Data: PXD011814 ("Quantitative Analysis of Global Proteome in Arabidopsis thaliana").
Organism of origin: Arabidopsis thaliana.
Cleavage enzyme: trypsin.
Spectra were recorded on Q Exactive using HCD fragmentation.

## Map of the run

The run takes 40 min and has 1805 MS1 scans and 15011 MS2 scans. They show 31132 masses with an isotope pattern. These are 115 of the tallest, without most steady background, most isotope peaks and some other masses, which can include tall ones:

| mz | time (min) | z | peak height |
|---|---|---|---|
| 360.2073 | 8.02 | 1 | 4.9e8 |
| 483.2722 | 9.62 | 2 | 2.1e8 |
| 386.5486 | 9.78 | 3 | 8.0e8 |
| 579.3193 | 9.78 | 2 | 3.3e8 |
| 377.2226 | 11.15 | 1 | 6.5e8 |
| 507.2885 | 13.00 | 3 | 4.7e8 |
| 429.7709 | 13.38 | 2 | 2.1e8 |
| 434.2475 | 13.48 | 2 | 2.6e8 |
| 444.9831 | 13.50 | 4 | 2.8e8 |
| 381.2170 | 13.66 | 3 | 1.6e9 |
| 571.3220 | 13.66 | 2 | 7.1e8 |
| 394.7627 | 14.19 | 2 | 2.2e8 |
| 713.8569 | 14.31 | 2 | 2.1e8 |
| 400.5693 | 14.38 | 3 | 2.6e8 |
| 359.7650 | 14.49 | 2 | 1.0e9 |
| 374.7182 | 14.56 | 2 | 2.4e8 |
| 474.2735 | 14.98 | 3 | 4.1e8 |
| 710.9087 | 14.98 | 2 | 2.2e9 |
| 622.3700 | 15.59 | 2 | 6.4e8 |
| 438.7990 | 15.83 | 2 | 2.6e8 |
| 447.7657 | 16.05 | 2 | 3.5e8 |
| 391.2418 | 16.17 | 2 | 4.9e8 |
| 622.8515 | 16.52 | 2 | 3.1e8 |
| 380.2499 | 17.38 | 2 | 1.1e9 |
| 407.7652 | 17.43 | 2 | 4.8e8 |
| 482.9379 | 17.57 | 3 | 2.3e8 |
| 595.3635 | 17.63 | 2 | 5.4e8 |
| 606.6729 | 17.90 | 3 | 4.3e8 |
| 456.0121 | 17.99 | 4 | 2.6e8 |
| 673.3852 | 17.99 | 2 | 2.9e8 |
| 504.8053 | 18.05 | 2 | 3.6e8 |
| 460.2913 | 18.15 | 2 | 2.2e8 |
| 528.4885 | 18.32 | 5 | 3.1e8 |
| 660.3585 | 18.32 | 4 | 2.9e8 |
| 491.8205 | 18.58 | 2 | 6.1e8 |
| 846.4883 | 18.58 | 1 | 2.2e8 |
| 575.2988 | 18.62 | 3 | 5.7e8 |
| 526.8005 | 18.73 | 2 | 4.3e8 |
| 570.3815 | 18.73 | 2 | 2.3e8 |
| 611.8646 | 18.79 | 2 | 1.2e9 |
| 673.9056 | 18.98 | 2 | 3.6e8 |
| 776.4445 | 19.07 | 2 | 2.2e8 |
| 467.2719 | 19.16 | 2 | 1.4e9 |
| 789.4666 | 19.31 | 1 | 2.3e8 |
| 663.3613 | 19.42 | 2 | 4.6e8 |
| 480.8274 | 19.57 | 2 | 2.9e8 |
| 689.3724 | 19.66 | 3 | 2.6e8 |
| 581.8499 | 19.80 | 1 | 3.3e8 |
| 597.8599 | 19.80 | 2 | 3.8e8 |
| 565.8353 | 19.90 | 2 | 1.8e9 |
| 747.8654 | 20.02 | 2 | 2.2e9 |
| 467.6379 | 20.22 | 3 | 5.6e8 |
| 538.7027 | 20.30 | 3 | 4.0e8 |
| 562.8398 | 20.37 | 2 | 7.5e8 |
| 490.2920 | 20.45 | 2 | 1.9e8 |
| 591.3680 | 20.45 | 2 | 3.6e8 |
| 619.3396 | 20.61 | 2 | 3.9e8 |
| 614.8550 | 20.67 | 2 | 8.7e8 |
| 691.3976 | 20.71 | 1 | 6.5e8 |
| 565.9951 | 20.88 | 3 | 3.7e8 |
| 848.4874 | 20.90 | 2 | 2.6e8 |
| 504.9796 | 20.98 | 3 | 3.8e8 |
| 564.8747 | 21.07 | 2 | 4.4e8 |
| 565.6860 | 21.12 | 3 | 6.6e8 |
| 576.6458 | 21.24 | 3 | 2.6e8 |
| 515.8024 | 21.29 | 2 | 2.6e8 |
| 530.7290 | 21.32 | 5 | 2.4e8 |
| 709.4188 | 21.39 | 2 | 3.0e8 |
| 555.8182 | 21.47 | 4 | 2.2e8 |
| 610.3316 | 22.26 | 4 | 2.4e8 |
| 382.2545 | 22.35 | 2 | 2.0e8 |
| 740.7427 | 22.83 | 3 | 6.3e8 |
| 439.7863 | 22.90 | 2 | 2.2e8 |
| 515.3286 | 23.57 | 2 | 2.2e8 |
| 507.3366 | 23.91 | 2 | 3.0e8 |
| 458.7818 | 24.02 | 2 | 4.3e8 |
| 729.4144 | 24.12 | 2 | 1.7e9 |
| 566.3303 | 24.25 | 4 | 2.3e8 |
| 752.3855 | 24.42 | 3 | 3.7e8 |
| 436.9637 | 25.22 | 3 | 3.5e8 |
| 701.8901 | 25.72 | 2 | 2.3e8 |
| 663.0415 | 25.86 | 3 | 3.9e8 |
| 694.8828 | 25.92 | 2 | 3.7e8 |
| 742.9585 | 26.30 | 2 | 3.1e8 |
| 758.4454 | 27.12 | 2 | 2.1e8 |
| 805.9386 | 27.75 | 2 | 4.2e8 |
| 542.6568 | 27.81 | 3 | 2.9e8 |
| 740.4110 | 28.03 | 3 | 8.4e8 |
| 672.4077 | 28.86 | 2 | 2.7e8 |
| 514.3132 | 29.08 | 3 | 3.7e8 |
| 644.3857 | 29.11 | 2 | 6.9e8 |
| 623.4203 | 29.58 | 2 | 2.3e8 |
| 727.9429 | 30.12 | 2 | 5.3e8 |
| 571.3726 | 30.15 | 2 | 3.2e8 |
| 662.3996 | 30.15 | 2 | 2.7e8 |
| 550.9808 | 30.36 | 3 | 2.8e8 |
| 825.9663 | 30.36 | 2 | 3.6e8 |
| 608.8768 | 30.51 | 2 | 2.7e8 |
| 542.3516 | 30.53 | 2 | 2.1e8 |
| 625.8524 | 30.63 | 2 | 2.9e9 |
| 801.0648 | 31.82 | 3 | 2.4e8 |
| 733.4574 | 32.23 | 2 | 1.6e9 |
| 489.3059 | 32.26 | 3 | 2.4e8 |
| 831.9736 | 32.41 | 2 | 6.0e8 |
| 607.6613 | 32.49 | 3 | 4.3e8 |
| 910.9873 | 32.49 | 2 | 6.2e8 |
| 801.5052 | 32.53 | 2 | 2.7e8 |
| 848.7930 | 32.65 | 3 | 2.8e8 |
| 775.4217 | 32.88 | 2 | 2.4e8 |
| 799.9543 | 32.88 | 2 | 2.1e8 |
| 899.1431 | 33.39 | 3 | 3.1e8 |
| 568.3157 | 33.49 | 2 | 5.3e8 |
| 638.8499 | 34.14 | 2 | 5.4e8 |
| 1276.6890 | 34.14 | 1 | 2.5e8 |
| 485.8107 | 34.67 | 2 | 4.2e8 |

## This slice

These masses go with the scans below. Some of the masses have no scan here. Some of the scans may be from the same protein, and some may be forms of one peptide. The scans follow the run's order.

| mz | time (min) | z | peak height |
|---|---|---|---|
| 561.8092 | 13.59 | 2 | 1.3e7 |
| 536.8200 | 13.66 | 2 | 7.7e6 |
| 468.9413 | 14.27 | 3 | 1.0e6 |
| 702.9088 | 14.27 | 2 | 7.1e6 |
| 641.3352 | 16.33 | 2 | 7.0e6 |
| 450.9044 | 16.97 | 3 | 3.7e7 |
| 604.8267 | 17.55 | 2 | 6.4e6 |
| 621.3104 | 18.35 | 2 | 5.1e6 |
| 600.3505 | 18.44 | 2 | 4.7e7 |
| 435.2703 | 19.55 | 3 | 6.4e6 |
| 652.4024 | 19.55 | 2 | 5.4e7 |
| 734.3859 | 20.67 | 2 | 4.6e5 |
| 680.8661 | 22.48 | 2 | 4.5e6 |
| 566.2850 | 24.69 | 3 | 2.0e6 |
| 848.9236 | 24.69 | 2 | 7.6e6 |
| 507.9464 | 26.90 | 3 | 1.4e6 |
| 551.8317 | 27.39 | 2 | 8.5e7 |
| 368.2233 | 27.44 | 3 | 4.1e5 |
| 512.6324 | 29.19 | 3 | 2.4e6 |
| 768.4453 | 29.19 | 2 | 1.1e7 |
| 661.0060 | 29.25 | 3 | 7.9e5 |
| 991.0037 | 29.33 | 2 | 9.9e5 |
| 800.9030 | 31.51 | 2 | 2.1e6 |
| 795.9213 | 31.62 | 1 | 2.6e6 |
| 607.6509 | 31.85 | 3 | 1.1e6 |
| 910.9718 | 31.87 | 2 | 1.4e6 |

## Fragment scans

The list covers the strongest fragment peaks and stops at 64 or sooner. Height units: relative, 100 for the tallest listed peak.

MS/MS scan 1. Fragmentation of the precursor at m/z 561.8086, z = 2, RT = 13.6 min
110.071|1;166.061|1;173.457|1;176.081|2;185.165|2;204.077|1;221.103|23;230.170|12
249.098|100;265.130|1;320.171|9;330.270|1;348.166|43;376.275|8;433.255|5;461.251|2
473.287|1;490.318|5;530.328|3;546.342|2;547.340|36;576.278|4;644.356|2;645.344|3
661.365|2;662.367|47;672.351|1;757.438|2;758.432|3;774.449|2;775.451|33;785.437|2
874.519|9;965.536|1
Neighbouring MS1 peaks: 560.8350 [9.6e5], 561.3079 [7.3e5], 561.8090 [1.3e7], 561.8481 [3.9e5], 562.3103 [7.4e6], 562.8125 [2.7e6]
What each peak is: 376.275 [y1]; 490.318 [y2]; 547.340 [y3]; 576.278 [b4]; 473.287 [y2-NH3]; 230.170 [intact tag]
Proposed peptides:
1. (tmt)-SDSGGNK(tmt), long shot
Source protein: Nuclear transcription factor Y subunit A-9 (NFYA9, Q945M9), if the peptide is right

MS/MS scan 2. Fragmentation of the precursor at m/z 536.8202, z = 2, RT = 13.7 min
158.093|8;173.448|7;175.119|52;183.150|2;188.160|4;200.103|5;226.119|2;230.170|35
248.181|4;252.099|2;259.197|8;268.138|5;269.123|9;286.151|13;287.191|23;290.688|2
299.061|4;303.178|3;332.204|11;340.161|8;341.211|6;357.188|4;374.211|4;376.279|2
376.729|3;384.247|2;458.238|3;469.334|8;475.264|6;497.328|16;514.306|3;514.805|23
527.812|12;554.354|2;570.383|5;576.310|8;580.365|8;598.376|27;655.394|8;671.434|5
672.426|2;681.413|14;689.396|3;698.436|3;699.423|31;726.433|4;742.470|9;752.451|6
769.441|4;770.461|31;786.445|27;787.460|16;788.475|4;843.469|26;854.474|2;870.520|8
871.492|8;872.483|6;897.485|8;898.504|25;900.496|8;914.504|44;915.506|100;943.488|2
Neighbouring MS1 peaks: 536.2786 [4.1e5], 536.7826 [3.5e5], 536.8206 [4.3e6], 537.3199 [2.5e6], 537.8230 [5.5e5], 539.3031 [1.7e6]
What each peak is: 175.119 [y1]; 303.178 [y2]; 374.211 [y3]; 475.264 [y4]; 576.310 [y5]; 689.396 [y6]; 786.445 [y7]; 287.191 [b1]; 384.247 [b2]; 497.328 [b3]; 598.376 [b4]; 699.423 [b5]; 770.461 [b6]; 158.093 [y1-NH3]; 286.151 [y2-NH3]; 357.188 [y3-NH3]; 458.238 [y4-NH3]; 580.365 [b4-H2O]; 681.413 [b5-H2O]; 752.451 [b6-H2O]; 259.197 [a1]; 469.334 [a3]; 570.383 [a4]; 742.470 [a6]; 527.812 [precursor-H2O 2+]; 200.103 [int(AQ)]; 230.170 [intact tag]
Proposed peptides:
1. (tmt)-GPLTTAQR, near certain
Source protein: Ribonuclease TUDOR 1 (TSN1, Q8VZG7) (or a close relative)

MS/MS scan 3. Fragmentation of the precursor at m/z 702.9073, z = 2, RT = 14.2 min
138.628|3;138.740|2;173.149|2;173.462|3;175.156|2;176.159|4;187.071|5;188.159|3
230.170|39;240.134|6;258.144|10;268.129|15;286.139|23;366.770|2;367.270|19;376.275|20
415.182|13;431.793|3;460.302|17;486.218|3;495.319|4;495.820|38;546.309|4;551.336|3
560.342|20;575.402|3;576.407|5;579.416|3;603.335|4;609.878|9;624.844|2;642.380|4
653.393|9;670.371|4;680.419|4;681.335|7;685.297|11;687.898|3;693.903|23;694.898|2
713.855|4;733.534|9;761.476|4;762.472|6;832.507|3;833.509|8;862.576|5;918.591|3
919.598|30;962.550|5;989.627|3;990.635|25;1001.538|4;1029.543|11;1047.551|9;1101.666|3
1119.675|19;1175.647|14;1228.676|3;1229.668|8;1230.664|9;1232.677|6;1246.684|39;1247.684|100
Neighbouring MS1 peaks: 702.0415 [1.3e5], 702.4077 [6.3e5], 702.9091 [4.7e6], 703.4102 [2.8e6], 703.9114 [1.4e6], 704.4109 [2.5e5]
What each peak is: 376.275 [y1]; 733.534 [y2]; 862.576 [y3]; 919.598 [y4]; 460.302 [y4 2+]; 990.635 [y5]; 495.820 [y5 2+]; 1119.675 [y6]; 560.342 [y6 2+]; 609.878 [y7 2+]; 653.393 [y8 2+]; 187.071 [b2]; 286.139 [b3]; 415.182 [b4]; 486.218 [b5]; 1029.543 [b8]; 1101.666 [y6-H2O]; 551.336 [y6-H2O 2+]; 268.129 [b3-H2O]; 258.144 [a3]; 693.903 [precursor-H2O 2+]; 230.170 [intact tag]
Proposed peptides:
1. (ac)-GSVEAGEK(tmt)K(tmt), near certain
Source protein: Cinnamyl alcohol dehydrogenase 4 (CAD4, P48523)

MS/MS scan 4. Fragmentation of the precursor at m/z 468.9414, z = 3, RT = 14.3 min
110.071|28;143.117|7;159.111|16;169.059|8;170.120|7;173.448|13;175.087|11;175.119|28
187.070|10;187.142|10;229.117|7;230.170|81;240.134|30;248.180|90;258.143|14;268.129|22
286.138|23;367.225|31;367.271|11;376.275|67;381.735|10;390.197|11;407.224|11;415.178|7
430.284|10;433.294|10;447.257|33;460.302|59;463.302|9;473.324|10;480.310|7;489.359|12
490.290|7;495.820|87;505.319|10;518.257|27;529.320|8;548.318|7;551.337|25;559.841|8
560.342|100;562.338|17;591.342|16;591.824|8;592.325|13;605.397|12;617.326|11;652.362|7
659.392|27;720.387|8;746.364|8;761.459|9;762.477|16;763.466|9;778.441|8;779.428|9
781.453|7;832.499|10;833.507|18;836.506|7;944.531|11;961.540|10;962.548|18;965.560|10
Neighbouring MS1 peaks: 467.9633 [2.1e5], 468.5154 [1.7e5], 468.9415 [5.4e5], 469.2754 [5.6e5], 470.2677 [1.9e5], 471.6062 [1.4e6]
Same neutral mass as scan 3, in a different charge state and at about the same time. Shared peaks include scan 3's b2, b3, b4, y1, y4 2+, y5 2+ and y6 2+.
What each peak is: 376.275 [y1]; 367.271 [y2 2+]; 460.302 [y4 2+]; 495.820 [y5 2+]; 560.342 [y6 2+]; 187.070 [b2]; 286.138 [b3]; 415.178 [b4]; 551.337 [y6-H2O 2+]; 169.059 [b2-H2O]; 268.129 [b3-H2O]; 258.143 [a3]; 230.170 [intact tag]
Proposed peptides:
1. (ac)-GSVEAGEK(tmt)K(tmt), near certain
Source protein: Cinnamyl alcohol dehydrogenase 4 (CAD4, P48523)

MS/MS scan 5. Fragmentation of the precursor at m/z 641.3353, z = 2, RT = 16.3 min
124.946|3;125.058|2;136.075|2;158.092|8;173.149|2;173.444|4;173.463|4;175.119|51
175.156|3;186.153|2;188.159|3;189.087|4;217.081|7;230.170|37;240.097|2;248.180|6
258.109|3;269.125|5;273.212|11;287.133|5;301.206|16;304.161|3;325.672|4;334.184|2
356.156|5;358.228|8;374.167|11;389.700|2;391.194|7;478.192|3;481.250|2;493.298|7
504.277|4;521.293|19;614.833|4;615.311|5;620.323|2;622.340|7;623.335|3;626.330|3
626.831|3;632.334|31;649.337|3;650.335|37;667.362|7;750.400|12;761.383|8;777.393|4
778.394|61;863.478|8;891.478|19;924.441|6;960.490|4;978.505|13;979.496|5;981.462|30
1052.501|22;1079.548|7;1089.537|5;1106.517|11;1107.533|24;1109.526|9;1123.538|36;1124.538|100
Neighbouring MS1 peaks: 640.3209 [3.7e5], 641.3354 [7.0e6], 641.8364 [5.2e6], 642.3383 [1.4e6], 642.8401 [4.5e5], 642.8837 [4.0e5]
What each peak is: 175.119 [y1]; 304.161 [y2]; 391.194 [y3]; 504.277 [y4]; 632.334 [y5]; 761.383 [y6]; 924.441 [y7]; 981.462 [y8]; 301.206 [b1]; 358.228 [b2]; 521.293 [b3]; 650.335 [b4]; 778.394 [b5]; 891.478 [b6]; 978.505 [b7]; 158.092 [y1-NH3]; 287.133 [y2-NH3]; 374.167 [y3-NH3]; 615.311 [y5-NH3]; 960.490 [b7-H2O]; 1089.537 [b8-H2O]; 273.212 [a1]; 493.298 [a3]; 622.340 [a4]; 750.400 [a5]; 863.478 [a6]; 189.087 [int(SE-CO)]; 217.081 [int(SE)]; 240.097 [int(EQ-H2O)]; 258.109 [int(EQ)]; 478.192 [int(GYEQ)]; 136.075 [immonium Y]; 230.170 [intact tag]
Proposed peptides:
1. (tmt)-AGYEQISER, near certain
Source protein: Aspartyl aminopeptidase-like protein (Q8LF32)

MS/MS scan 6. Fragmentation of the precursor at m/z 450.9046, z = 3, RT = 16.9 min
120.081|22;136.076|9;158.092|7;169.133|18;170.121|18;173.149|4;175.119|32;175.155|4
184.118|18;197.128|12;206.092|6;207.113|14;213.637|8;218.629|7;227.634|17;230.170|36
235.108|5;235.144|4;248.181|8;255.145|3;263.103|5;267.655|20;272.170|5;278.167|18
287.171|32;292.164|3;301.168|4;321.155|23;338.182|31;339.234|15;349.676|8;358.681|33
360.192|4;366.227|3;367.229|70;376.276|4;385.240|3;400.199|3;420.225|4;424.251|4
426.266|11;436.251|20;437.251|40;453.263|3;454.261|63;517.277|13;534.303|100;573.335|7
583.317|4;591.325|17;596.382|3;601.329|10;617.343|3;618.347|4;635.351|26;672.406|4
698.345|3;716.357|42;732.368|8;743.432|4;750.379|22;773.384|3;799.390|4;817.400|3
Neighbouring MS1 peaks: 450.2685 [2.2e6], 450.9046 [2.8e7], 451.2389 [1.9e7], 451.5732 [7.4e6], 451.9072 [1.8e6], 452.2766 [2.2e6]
What each peak is: 175.119 [y1]; 338.182 [y2]; 437.251 [y3]; 534.303 [y4]; 267.655 [y4 2+]; 635.351 [y5]; 750.379 [y6]; 367.229 [b1]; 184.118 [b1 2+]; 454.261 [b2]; 227.634 [b2 2+]; 601.329 [b3]; 301.168 [b3 2+]; 716.357 [b4]; 358.681 [b4 2+]; 817.400 [b5]; 158.092 [y1-NH3]; 321.155 [y2-NH3]; 420.225 [y3-NH3]; 517.277 [y4-NH3]; 617.343 [y5-H2O]; 732.368 [y6-H2O]; 436.251 [b2-H2O]; 218.629 [b2-H2O 2+]; 583.317 [b3-H2O]; 292.164 [b3-H2O 2+]; 698.345 [b4-H2O]; 349.676 [b4-H2O 2+]; 799.390 [b5-H2O]; 400.199 [b5-H2O 2+]; 339.234 [a1]; 426.266 [a2]; 573.335 [a3]; 169.133 [int(PV-CO)]; 197.128 [int(PV)]; 207.113 [int(SF-CO)]; 235.108 [int(SF)]; 263.103 [int(FD)]; 360.192 [int(PVY)]; 120.081 [immonium F]; 136.076 [immonium Y]; 230.170 [intact tag]
Proposed peptides:
1. (tmt)-HSFDTPVYR, near certain
Source protein: V-type proton ATPase subunit C (VHA-C, Q9SDS7)

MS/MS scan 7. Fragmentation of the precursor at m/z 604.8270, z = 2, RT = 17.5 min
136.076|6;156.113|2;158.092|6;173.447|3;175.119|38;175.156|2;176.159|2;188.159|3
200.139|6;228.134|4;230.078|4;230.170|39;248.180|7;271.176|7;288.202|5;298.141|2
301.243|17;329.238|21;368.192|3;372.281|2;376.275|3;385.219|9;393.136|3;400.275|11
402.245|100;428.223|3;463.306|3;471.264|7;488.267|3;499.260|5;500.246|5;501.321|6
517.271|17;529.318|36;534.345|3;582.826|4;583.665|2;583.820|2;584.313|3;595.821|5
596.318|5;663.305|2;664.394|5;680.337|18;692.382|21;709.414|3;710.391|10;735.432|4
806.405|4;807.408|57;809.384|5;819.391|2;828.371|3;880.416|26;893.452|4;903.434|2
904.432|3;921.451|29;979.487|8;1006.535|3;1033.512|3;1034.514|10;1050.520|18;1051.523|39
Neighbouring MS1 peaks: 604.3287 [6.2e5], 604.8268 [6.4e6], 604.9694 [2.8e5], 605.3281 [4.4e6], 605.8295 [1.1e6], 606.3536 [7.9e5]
What each peak is: 175.119 [y1]; 288.202 [y2]; 402.245 [y3]; 517.271 [y4]; 680.337 [y5]; 809.384 [y6]; 880.416 [y7]; 329.238 [b1]; 400.275 [b2]; 529.318 [b3]; 692.382 [b4]; 807.408 [b5]; 921.451 [b6]; 158.092 [y1-NH3]; 271.176 [y2-NH3]; 385.219 [y3-NH3]; 499.260 [y4-H2O]; 500.246 [y4-NH3]; 663.305 [y5-NH3]; 903.434 [b6-H2O]; 904.432 [b6-NH3]; 301.243 [a1]; 372.281 [a2]; 501.321 [a3]; 893.452 [a6]; 595.821 [precursor-H2O 2+]; 596.318 [precursor-NH3 2+]; 200.139 [int(NI-CO)]; 228.134 [int(NI)]; 230.078 [int(N(deam)N)]; 136.076 [immonium Y]; 230.170 [intact tag]
Proposed peptides:
1. (tmt)-VAEYN(deam)NIR, near certain
Source protein: V-type proton ATPase subunit C (VHA-C, Q9SDS7)

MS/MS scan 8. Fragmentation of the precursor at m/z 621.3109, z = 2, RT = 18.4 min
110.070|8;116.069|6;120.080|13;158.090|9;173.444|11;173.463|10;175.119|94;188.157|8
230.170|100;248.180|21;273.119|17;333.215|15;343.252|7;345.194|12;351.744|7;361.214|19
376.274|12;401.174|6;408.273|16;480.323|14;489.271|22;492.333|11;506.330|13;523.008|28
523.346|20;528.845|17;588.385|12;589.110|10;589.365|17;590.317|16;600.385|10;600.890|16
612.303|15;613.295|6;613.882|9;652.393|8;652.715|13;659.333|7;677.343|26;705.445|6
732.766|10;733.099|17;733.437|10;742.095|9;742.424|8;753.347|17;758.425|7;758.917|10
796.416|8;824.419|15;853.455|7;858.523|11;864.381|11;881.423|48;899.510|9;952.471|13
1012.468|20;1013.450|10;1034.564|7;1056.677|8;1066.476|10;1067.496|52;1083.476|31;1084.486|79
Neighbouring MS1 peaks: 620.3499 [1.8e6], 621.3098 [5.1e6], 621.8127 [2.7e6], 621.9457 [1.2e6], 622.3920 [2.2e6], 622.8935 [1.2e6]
What each peak is: 175.119 [y1]; 753.347 [y7]; 361.214 [b1]; 489.271 [b2]; 590.317 [b3]; 677.343 [b4]; 824.419 [b5]; 881.423 [b6]; 952.471 [b7]; 1067.496 [b8]; 158.090 [y1-NH3]; 273.119 [y2-NH3]; 401.174 [y4-NH3]; 864.381 [y8-NH3]; 659.333 [b4-H2O]; 333.215 [a1]; 796.416 [a5]; 612.303 [precursor-H2O 2+]; 120.080 [immonium F]; 230.170 [intact tag]
Proposed peptides:
1. (tmt)-MQTSFGADR, near certain
Source protein: Ribonuclease TUDOR 1 (TSN1, Q8VZG7)

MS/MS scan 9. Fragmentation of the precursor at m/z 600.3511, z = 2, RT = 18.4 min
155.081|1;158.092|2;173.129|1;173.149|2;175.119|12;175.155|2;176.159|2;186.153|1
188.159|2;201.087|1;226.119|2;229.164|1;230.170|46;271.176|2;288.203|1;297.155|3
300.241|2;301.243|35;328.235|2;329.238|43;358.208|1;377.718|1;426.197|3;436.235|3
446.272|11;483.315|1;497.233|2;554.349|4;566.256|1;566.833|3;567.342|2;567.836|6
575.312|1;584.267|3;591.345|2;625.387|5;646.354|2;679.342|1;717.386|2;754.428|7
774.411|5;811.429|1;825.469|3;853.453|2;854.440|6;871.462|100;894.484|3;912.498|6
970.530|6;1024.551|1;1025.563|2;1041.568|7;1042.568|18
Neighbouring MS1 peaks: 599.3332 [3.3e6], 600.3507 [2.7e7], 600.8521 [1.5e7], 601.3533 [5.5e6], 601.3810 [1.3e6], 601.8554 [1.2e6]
What each peak is: 175.119 [y1]; 288.203 [y2]; 446.272 [y4]; 575.312 [y5]; 646.354 [y6]; 717.386 [y7]; 774.411 [y8]; 871.462 [y9]; 436.235 [y9 2+]; 329.238 [b1]; 483.315 [b3]; 554.349 [b4]; 625.387 [b5]; 754.428 [b6]; 825.469 [b7]; 912.498 [b8]; 158.092 [y1-NH3]; 271.176 [y2-NH3]; 358.208 [y3-NH3]; 853.453 [y9-H2O]; 854.440 [y9-NH3]; 894.484 [b8-H2O]; 301.243 [a1]; 591.345 [precursor-H2O 2+]; 155.081 [int(PG)]; 201.087 [int(AE)]; 226.119 [int(PGA)]; 297.155 [int(PGAA)]; 426.197 [int(PGAAE)]; 497.233 [int(PGAAEA)]; 230.170 [intact tag]
Proposed peptides:
1. (tmt)-VPGAAEASIR, near certain
Source protein: Ribonuclease TUDOR 1 (TSN1, Q8VZG7) (or a close relative)

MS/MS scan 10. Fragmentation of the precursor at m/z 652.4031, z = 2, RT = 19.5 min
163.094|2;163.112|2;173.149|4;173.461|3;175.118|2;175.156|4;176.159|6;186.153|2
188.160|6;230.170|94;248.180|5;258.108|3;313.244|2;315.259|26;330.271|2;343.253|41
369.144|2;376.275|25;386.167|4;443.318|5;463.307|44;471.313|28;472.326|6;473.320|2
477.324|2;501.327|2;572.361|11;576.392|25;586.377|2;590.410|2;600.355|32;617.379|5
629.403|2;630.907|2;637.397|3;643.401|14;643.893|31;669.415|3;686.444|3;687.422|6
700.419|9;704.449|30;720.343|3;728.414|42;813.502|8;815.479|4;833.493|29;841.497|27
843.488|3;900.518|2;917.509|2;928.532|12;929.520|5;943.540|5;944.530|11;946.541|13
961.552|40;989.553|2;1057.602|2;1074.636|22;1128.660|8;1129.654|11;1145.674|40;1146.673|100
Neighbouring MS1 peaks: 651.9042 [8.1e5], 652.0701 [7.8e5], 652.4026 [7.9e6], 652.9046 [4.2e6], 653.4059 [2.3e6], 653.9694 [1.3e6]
What each peak is: 376.275 [y1]; 463.307 [y2]; 576.392 [y3]; 704.449 [y4]; 833.493 [y5]; 961.552 [y6]; 343.253 [b1]; 471.313 [b2]; 600.355 [b3]; 728.414 [b4]; 841.497 [b5]; 928.532 [b6]; 686.444 [y4-H2O]; 687.422 [y4-NH3]; 815.479 [y5-H2O]; 943.540 [y6-H2O]; 944.530 [y6-NH3]; 315.259 [a1]; 443.318 [a2]; 572.361 [a3]; 700.419 [a4]; 813.502 [a5]; 643.401 [precursor-H2O 2+]; 643.893 [precursor-NH3 2+]; 258.108 [int(QE)]; 386.167 [int(QEQ)]; 230.170 [intact tag]
Proposed peptides:
1. (tmt)-LQEQISK(tmt), very likely
Source protein: V-type proton ATPase subunit C (VHA-C, Q9SDS7) (or a close relative)

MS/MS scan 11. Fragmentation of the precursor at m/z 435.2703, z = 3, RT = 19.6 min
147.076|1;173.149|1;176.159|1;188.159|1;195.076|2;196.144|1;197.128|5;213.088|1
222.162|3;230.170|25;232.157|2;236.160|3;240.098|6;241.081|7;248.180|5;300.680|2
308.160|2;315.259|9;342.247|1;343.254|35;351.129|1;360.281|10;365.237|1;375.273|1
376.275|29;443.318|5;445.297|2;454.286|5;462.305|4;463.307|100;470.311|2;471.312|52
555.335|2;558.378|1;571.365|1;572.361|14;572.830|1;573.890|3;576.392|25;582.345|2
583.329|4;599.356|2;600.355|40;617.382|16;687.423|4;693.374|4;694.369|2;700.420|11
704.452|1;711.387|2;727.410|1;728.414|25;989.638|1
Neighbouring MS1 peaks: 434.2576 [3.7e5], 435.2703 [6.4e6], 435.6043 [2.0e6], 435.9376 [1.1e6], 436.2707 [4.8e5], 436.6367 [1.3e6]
Same neutral mass as scan 10, in a different charge state and at about the same time. The peaks in common include scan 10's b1, b2, b3, b4, y1, y2, y3 and y4.
What each peak is: 376.275 [y1]; 463.307 [y2]; 232.157 [y2 2+]; 576.392 [y3]; 704.452 [y4]; 343.254 [b1]; 471.312 [b2]; 600.355 [b3]; 728.414 [b4]; 445.297 [y2-H2O]; 558.378 [y3-H2O]; 687.423 [y4-NH3]; 454.286 [b2-NH3]; 582.345 [b3-H2O]; 583.329 [b3-NH3]; 711.387 [b4-NH3]; 315.259 [a1]; 443.318 [a2]; 572.361 [a3]; 700.420 [a4]; 230.170 [intact tag]
Proposed peptides:
1. (tmt)-LQEQISK(tmt), very likely
Source protein: V-type proton ATPase subunit C (VHA-C, Q9SDS7) (or a close relative)

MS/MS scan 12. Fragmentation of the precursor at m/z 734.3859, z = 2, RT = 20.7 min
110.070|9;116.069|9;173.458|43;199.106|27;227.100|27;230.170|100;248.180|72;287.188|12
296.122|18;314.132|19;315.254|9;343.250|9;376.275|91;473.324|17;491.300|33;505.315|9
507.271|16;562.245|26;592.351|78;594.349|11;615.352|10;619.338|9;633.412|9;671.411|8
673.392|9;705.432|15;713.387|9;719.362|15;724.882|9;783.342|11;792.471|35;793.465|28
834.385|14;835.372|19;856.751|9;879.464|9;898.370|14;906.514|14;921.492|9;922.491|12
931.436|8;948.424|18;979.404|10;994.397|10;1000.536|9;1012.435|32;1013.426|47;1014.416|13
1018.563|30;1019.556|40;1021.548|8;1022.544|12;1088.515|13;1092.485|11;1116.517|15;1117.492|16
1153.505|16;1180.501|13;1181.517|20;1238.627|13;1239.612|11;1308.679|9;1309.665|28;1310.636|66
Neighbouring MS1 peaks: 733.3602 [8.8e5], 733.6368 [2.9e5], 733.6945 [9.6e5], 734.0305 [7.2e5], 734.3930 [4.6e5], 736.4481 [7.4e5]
What each peak is: 376.275 [y1]; 633.412 [y4]; 906.514 [y6]; 1021.548 [y7]; 287.188 [b1]; 562.245 [b3]; 835.372 [b5]; 979.404 [b7]; 1092.485 [b8]; 230.170 [intact tag]
Proposed peptides:
1. (tmt)-GC(cam)DC(cam)LGSIK(tmt), very likely
Source protein: Amine oxidase [copper-containing] zeta, peroxisomal (CuAOzeta, Q8L866)

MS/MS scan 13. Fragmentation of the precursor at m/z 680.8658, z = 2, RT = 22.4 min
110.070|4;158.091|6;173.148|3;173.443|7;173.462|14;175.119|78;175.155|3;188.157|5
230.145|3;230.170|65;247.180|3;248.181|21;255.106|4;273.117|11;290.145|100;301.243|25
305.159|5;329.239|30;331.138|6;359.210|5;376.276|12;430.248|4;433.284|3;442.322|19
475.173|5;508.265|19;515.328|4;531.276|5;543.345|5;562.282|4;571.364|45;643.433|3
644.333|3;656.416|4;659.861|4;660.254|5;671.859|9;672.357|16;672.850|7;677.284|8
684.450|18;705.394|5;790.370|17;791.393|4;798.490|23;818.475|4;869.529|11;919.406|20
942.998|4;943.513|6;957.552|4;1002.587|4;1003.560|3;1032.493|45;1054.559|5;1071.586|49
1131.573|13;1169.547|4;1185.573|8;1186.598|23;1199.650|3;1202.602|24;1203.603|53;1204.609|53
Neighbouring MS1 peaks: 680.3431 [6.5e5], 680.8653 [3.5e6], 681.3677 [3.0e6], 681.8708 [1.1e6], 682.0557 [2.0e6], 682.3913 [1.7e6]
What each peak is: 175.119 [y1]; 290.145 [y2]; 677.284 [y6]; 790.370 [y7]; 919.406 [y8]; 1032.493 [y9]; 329.239 [b1]; 442.322 [b2]; 571.364 [b3]; 684.450 [b4]; 798.490 [b5]; 869.529 [b6]; 1071.586 [b8]; 158.091 [y1-NH3]; 273.117 [y2-NH3]; 475.173 [y4-NH3]; 660.254 [y6-NH3]; 1054.559 [b8-NH3]; 301.243 [a1]; 671.859 [precursor-H2O 2+]; 672.357 [precursor-NH3 2+]; 230.170 [intact tag]
Proposed peptides:
1. (tmt)-VLELNASDDR, near certain
Source protein: Replication factor C subunit 4 (RFC4, Q93ZX1) (or a close relative)

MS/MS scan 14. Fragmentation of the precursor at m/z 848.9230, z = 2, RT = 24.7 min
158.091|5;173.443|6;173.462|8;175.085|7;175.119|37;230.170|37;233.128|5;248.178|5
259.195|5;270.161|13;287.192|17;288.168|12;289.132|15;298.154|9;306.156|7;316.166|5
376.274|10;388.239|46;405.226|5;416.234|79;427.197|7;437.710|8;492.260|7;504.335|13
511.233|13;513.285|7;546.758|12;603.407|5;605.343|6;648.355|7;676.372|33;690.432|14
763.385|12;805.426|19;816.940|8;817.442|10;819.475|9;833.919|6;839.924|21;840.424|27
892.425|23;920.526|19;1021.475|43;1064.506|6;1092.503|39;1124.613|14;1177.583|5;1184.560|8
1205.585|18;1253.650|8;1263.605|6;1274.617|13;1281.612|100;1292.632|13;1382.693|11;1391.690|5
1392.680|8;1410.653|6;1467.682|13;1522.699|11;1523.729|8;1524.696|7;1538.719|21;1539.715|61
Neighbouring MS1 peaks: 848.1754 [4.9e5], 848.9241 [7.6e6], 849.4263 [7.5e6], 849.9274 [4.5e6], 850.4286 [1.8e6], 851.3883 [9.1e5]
What each peak is: 175.119 [y1]; 306.156 [y2]; 405.226 [y3]; 492.260 [y4]; 605.343 [y5]; 805.426 [y7]; 1184.560 [y10]; 1281.612 [y11]; 1410.653 [y12]; 287.192 [b1]; 416.234 [b2]; 513.285 [b3]; 763.385 [b5]; 892.425 [b6]; 1021.475 [b7]; 1092.503 [b8]; 1205.585 [b9]; 1292.632 [b10]; 1391.690 [b11]; 158.091 [y1-NH3]; 289.132 [y2-NH3]; 1263.605 [y11-H2O]; 1274.617 [b10-H2O]; 259.195 [a1]; 388.239 [a2]; 1064.506 [a8]; 839.924 [precursor-H2O 2+]; 230.170 [intact tag]; 840.424 [precursor-H2O 2+ M+1]
Proposed peptides:
1. (tmt)-GEPYSEEAISVMR, near certain
Source protein: Ribonuclease TUDOR 1 (TSN1, Q8VZG7)

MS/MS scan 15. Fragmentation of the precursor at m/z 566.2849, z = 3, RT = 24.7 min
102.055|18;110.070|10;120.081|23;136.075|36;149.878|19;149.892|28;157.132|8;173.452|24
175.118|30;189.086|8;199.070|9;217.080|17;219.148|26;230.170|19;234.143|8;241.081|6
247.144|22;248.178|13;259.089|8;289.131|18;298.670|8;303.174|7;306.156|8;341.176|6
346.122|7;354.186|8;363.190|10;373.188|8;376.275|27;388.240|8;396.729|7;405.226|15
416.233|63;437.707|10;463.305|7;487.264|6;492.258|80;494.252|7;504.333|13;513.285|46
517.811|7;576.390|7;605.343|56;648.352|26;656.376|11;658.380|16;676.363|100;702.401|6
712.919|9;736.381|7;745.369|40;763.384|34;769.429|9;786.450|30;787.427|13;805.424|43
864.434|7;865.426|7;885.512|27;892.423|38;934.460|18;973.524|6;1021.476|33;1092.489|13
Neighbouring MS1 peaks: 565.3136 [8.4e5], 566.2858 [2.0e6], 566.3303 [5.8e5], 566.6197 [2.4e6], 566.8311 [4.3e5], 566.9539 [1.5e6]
The same neutral mass as scan 14, at another charge and at about the same time. Shared peaks include scan 14's b7, b8, y1, y2, y3, y4, y5 and y7.
What each peak is: 175.118 [y1]; 306.156 [y2]; 405.226 [y3]; 492.258 [y4]; 605.343 [y5]; 303.174 [y5 2+]; 805.424 [y7]; 934.460 [y8]; 416.233 [b2]; 513.285 [b3]; 763.384 [b5]; 892.423 [b6]; 1021.476 [b7]; 1092.489 [b8]; 289.131 [y2-NH3]; 745.369 [b5-H2O]; 388.240 [a2]; 189.086 [int(SE-CO)]; 199.070 [int(SE-H2O)]; 217.080 [int(SE)]; 346.122 [int(SEE)]; 102.055 [immonium E]; 136.075 [immonium Y]; 230.170 [intact tag]
Proposed peptides:
1. (tmt)-GEPYSEEAISVMR, near certain
Source protein: Ribonuclease TUDOR 1 (TSN1, Q8VZG7)

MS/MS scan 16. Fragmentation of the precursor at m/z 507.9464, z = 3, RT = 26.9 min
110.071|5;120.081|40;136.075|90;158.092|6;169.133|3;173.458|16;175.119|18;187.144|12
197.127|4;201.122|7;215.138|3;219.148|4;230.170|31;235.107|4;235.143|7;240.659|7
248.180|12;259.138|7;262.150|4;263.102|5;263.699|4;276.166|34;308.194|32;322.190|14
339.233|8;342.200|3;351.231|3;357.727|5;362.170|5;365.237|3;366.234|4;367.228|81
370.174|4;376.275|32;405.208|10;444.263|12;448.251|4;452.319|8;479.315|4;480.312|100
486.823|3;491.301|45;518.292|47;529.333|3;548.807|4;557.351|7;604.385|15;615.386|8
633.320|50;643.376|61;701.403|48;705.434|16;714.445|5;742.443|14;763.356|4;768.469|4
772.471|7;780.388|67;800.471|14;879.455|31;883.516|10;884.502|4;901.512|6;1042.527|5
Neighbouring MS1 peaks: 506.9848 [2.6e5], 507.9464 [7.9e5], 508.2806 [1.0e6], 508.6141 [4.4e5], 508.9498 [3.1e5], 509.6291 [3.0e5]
What each peak is: 175.119 [y1]; 276.166 [y2]; 405.208 [y3]; 518.292 [y4]; 633.320 [y5]; 780.388 [y6]; 879.455 [y7]; 1042.527 [y8]; 367.228 [b1]; 480.312 [b2]; 240.659 [b2 2+]; 643.376 [b3]; 322.190 [b3 2+]; 742.443 [b4]; 158.092 [y1-NH3]; 259.138 [y2-NH3]; 763.356 [y6-NH3]; 339.233 [a1]; 452.319 [a2]; 615.386 [a3]; 714.445 [a4]; 235.107 [int(FD-CO)]; 263.102 [int(FD)]; 362.170 [int(VFD)]; 110.071 [immonium H]; 120.081 [immonium F]; 136.075 [immonium Y]; 230.170 [intact tag]
Proposed peptides:
1. (tmt)-HLYVFDLETR, near certain
Source protein: Thiohydroximate-O-sulfate sulfur/sulfate-lyase (nitrile-forming) NSP1 (NSP1, Q9SDM9) (or a close relative)

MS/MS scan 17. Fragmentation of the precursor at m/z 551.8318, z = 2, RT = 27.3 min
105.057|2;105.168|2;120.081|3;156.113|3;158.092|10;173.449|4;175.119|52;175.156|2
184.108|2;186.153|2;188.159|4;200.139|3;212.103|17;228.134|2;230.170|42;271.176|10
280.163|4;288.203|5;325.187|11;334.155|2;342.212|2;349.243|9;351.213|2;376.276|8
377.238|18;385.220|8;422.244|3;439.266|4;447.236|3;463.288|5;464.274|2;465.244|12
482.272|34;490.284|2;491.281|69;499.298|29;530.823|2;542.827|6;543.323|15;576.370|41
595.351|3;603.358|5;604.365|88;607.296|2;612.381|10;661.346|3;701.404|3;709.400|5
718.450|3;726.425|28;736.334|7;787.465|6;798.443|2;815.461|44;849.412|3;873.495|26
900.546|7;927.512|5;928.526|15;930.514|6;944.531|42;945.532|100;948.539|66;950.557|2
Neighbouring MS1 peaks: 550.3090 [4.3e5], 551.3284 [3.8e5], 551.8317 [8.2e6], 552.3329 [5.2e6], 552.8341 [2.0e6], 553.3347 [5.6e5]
What each peak is: 175.119 [y1]; 288.203 [y2]; 499.298 [y4]; 612.381 [y5]; 726.425 [y6]; 377.238 [b1]; 491.281 [b2]; 604.365 [b3]; 815.461 [b5]; 158.092 [y1-NH3]; 271.176 [y2-NH3]; 385.220 [y3-NH3]; 482.272 [y4-NH3]; 595.351 [y5-NH3]; 709.400 [y6-NH3]; 349.243 [a1]; 463.288 [a2]; 576.370 [a3]; 787.465 [a5]; 542.827 [precursor-H2O 2+]; 543.323 [precursor-NH3 2+]; 184.108 [int(PN-CO)]; 200.139 [int(NI-CO)]; 212.103 [int(PN)]; 228.134 [int(NI)]; 325.187 [int(NIP)]; 120.081 [immonium F]; 230.170 [intact tag]
Proposed peptides:
1. (tmt)-FNIPNLR, near certain
Source protein: V-type proton ATPase subunit C (VHA-C, Q9SDS7)

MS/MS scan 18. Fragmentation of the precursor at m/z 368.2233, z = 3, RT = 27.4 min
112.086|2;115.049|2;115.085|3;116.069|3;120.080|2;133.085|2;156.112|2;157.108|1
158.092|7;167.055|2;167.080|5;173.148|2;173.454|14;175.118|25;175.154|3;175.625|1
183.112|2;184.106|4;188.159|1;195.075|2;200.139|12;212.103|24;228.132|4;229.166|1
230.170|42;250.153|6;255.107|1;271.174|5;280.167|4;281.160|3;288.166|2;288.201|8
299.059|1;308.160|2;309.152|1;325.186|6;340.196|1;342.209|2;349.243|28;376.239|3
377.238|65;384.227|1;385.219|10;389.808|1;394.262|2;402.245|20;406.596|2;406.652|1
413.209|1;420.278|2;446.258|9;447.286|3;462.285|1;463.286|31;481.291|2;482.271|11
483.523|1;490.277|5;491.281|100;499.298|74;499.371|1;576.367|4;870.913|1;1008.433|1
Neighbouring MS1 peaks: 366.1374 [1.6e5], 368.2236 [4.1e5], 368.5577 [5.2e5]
Same neutral mass as scan 17, at another charge and at about the same time. The peaks in common include that scan's b1, b2, y1, y2 and y4.
What each peak is: 175.118 [y1]; 288.201 [y2]; 402.245 [y3]; 499.298 [y4]; 250.153 [y4 2+]; 377.238 [b1]; 491.281 [b2]; 157.108 [y1-H2O]; 158.092 [y1-NH3]; 271.174 [y2-NH3]; 385.219 [y3-NH3]; 481.291 [y4-H2O]; 482.271 [y4-NH3]; 349.243 [a1]; 463.286 [a2]; 576.367 [a3]; 184.106 [int(PN-CO)]; 200.139 [int(NI-CO)]; 212.103 [int(PN)]; 228.132 [int(NI)]; 325.186 [int(NIP)]; 112.086 [immonium R-NH3]; 120.080 [immonium F]; 230.170 [intact tag]
Proposed peptides:
1. (tmt)-FNIPNLR, near certain
Source protein: V-type proton ATPase subunit C (VHA-C, Q9SDS7)

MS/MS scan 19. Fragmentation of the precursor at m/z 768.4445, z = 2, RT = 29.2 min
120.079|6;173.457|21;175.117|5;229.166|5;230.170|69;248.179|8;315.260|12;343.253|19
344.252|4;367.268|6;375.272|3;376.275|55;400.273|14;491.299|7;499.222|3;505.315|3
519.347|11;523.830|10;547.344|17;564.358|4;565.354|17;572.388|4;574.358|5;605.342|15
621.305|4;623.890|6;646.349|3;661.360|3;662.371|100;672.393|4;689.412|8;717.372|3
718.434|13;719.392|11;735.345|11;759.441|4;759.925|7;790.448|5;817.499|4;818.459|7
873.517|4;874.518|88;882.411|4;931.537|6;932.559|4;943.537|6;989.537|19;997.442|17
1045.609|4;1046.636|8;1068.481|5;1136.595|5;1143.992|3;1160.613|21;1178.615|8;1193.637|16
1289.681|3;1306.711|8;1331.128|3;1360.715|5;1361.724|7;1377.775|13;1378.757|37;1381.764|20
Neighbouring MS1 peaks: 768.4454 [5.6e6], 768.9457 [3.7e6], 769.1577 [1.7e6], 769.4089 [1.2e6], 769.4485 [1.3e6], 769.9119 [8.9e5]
What each peak is: 376.275 [y1]; 491.299 [y2]; 605.342 [y3]; 718.434 [y4]; 817.499 [y5]; 874.518 [y6]; 989.537 [y7]; 1136.595 [y8]; 1193.637 [y9]; 343.253 [b1]; 400.273 [b2]; 547.344 [b3]; 662.371 [b4]; 719.392 [b5]; 818.459 [b6]; 931.537 [b7]; 1160.613 [b9]; 315.260 [a1]; 519.347 [a3]; 759.441 [precursor-H2O 2+]; 759.925 [precursor-NH3 2+]; 120.079 [immonium F]; 230.170 [intact tag]
Proposed peptides:
1. (tmt)-LGFN(deam)GVLNDK(tmt), near certain
Source protein: Aminopeptidase M1 (APM1, Q8VZH2)

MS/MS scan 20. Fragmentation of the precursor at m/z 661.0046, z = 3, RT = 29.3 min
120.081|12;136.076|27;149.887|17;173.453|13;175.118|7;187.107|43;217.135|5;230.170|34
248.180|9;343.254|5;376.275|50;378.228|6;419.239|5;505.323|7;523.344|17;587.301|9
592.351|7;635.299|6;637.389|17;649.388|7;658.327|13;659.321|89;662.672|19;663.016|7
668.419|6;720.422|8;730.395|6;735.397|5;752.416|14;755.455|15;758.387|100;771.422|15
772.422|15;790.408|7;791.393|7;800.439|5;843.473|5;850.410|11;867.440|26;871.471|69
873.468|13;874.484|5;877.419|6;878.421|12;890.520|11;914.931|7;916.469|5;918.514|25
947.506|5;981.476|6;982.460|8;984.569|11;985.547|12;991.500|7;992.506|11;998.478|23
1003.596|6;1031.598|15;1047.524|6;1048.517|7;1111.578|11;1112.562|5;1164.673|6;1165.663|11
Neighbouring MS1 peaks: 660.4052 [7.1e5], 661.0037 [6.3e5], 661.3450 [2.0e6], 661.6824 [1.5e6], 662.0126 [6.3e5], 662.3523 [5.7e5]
What each peak is: 175.118 [y1]; 877.419 [y8]; 1047.524 [y10]; 587.301 [b3]; 771.422 [b5]; 991.500 [b7]; 916.469 [b6-H2O]; 136.076 [immonium Y]; 230.170 [intact tag]
Proposed peptides:
1. (tmt)-NQDALYGLSGVSWEGR, very likely
Source protein: Aminopeptidase M1 (APM1, Q8VZH2)

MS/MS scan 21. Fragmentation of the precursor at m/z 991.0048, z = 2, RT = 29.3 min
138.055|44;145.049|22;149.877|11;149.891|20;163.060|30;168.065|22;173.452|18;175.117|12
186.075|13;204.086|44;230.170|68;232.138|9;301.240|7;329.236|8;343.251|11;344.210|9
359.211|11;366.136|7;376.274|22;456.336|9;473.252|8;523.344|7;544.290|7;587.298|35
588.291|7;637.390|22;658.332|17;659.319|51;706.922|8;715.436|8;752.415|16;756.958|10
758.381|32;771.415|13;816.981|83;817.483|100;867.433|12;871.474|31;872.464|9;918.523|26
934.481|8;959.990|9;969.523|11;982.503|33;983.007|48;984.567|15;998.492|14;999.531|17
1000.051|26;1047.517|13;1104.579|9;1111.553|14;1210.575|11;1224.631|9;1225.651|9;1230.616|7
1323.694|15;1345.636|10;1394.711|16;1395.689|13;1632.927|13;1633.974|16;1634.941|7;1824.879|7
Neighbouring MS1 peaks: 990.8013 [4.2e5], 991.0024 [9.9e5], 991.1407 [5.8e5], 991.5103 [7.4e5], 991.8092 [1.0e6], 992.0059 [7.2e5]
Same neutral mass as scan 20, at another charge and at about the same time. The peaks in common include scan 20's b3, b5, y1 and y10.
What each peak is: 175.117 [y1]; 232.138 [y2]; 1047.517 [y10]; 1210.575 [y11]; 1394.711 [y13]; 344.210 [b1]; 587.298 [b3]; 658.332 [b4]; 771.415 [b5]; 934.481 [b6]; 1104.579 [b8]; 1230.616 [b10-H2O]; 230.170 [intact tag]
Proposed peptides:
1. (tmt)-NQDALYGLSGVSWEGR, near certain
Source protein: Aminopeptidase M1 (APM1, Q8VZH2)

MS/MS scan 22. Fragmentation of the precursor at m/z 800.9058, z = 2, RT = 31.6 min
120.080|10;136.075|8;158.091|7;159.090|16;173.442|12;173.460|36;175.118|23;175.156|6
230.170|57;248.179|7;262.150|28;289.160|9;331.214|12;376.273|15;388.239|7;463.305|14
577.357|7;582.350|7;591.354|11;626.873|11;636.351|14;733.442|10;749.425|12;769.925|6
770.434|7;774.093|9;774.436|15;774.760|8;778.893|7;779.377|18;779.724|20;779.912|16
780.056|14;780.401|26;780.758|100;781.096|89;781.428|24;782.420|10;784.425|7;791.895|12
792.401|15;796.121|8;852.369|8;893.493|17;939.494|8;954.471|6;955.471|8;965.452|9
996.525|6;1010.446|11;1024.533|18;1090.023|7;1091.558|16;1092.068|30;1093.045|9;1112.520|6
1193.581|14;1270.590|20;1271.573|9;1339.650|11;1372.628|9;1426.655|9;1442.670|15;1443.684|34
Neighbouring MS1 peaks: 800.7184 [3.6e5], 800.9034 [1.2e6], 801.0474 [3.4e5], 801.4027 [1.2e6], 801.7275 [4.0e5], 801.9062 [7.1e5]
What each peak is: 175.118 [y1]; 262.150 [y2]; 852.369 [y7]; 965.452 [y8]; 1112.520 [y9]; 1270.590 [y11]; 331.214 [b1]; 388.239 [b2]; 636.351 [b4]; 893.493 [b7]; 1024.533 [b8]; 1339.650 [b10]; 158.091 [y1-NH3]; 791.895 [precursor-H2O 2+]; 792.401 [precursor-NH3 2+]; 120.080 [immonium F]; 159.090 [immonium W]; 230.170 [intact tag]
Proposed peptides:
1. (tmt)-TGTFLGSMWESR, near certain
Source protein: Ribonuclease TUDOR 1 (TSN1, Q8VZG7)

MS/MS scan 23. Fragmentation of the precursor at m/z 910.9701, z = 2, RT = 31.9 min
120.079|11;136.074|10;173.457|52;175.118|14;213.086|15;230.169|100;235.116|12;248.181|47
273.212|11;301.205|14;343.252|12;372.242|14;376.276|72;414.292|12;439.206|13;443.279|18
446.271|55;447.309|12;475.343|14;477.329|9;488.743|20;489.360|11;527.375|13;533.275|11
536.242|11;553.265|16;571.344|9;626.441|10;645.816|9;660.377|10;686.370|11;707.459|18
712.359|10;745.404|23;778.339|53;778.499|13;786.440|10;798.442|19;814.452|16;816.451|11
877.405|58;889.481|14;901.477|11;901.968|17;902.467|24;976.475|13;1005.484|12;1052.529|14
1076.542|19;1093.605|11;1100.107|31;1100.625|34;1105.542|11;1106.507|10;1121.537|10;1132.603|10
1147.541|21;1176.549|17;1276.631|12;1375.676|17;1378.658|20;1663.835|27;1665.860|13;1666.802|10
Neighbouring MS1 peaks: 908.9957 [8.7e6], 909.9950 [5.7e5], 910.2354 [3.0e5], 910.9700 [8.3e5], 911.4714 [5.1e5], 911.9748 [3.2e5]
What each peak is: 175.118 [y1]; 446.271 [y4]; 816.451 [y8]; 1378.658 [y13]; 301.205 [b1]; 372.242 [b2]; 443.279 [b3]; 745.404 [b6]; 1005.484 [b8]; 1076.542 [b9]; 1147.541 [b10]; 1375.676 [b12]; 798.442 [y8-H2O]; 273.212 [a1]; 901.968 [precursor-H2O 2+]; 902.467 [precursor-NH3 2+]; 230.169 [intact tag]
Proposed peptides:
1. (tmt)-AAASSQMEAAIDALSR, near certain
Source protein: Ribosome-recycling factor, chloroplastic (F28J7.13, Q9SGJ1)

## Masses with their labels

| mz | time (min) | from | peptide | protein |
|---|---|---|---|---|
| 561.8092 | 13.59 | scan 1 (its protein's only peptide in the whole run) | (tmt)-SDSGGNK(tmt) (only a guess) | NFYA9, if the peptide is right (rests on one peptide) |
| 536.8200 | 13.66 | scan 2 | (tmt)-GPLTTAQR | TSN1 (or a close relative) |
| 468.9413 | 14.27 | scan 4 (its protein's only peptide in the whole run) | (ac)-GSVEAGEK(tmt)K(tmt) | CAD4 (rests on one peptide) |
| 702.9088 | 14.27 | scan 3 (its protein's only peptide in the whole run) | (ac)-GSVEAGEK(tmt)K(tmt) | CAD4 (rests on one peptide) |
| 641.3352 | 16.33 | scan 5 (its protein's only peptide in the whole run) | (tmt)-AGYEQISER | Aspartyl aminopeptidase-like protein (Q8LF32) (rests on one peptide) |
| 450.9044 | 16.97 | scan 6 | (tmt)-HSFDTPVYR | VHA-C |
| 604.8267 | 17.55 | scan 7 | (tmt)-VAEYN(deam)NIR | VHA-C |
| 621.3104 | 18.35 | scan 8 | (tmt)-MQTSFGADR | TSN1 |
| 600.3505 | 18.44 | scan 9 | (tmt)-VPGAAEASIR | TSN1 (or a close relative) |
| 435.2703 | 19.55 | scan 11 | (tmt)-LQEQISK(tmt) | VHA-C (or a close relative) |
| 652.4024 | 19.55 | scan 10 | (tmt)-LQEQISK(tmt) | VHA-C (or a close relative) |
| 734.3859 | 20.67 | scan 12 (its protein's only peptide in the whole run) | (tmt)-GC(cam)DC(cam)LGSIK(tmt) | CuAOzeta (rests on one peptide) |
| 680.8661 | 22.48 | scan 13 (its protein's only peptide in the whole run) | (tmt)-VLELNASDDR | RFC4 (or a close relative) (rests on one peptide) |
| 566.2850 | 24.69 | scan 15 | (tmt)-GEPYSEEAISVMR | TSN1 |
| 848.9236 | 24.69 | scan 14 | (tmt)-GEPYSEEAISVMR | TSN1 |
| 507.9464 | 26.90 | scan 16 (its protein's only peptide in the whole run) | (tmt)-HLYVFDLETR | NSP1 (or a close relative) (rests on one peptide) |
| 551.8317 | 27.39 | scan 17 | (tmt)-FNIPNLR | VHA-C |
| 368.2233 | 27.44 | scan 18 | (tmt)-FNIPNLR | VHA-C |
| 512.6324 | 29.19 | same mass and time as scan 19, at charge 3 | (tmt)-LGFN(deam)GVLNDK(tmt) | APM1 |
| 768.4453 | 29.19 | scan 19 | (tmt)-LGFN(deam)GVLNDK(tmt) | APM1 |
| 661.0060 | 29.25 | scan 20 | (tmt)-NQDALYGLSGVSWEGR | APM1 |
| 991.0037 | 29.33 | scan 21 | (tmt)-NQDALYGLSGVSWEGR | APM1 |
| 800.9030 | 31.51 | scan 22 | (tmt)-TGTFLGSMWESR | TSN1 |
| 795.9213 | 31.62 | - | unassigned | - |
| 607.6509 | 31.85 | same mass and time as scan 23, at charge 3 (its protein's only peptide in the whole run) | (tmt)-AAASSQMEAAIDALSR | F28J7.13 (rests on one peptide) |
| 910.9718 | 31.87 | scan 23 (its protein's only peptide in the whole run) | (tmt)-AAASSQMEAAIDALSR | F28J7.13 (rests on one peptide) |

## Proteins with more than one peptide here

- Scans 2, 8, 9, 14, 15 and 22: 5 peptides of Ribonuclease TUDOR 1 (TSN1, Q8VZG7). These scans cover residues 152-161, 251-258, 626-638, 656-667 and 682-690 of its 991 residues. 2 of the peptides could also come from a close relative.
- Scans 6, 7, 10, 11, 17 and 18: 4 peptides of V-type proton ATPase subunit C (VHA-C, Q9SDS7). These scans cover residues 23-45 and 140-147 of its 375 residues. 1 of the peptides could also come from a close relative.
- Scans 19, 20 and 21: 2 peptides of Aminopeptidase M1 (APM1, Q8VZH2). These scans cover residues 105-114 and 771-786 of its 879 residues.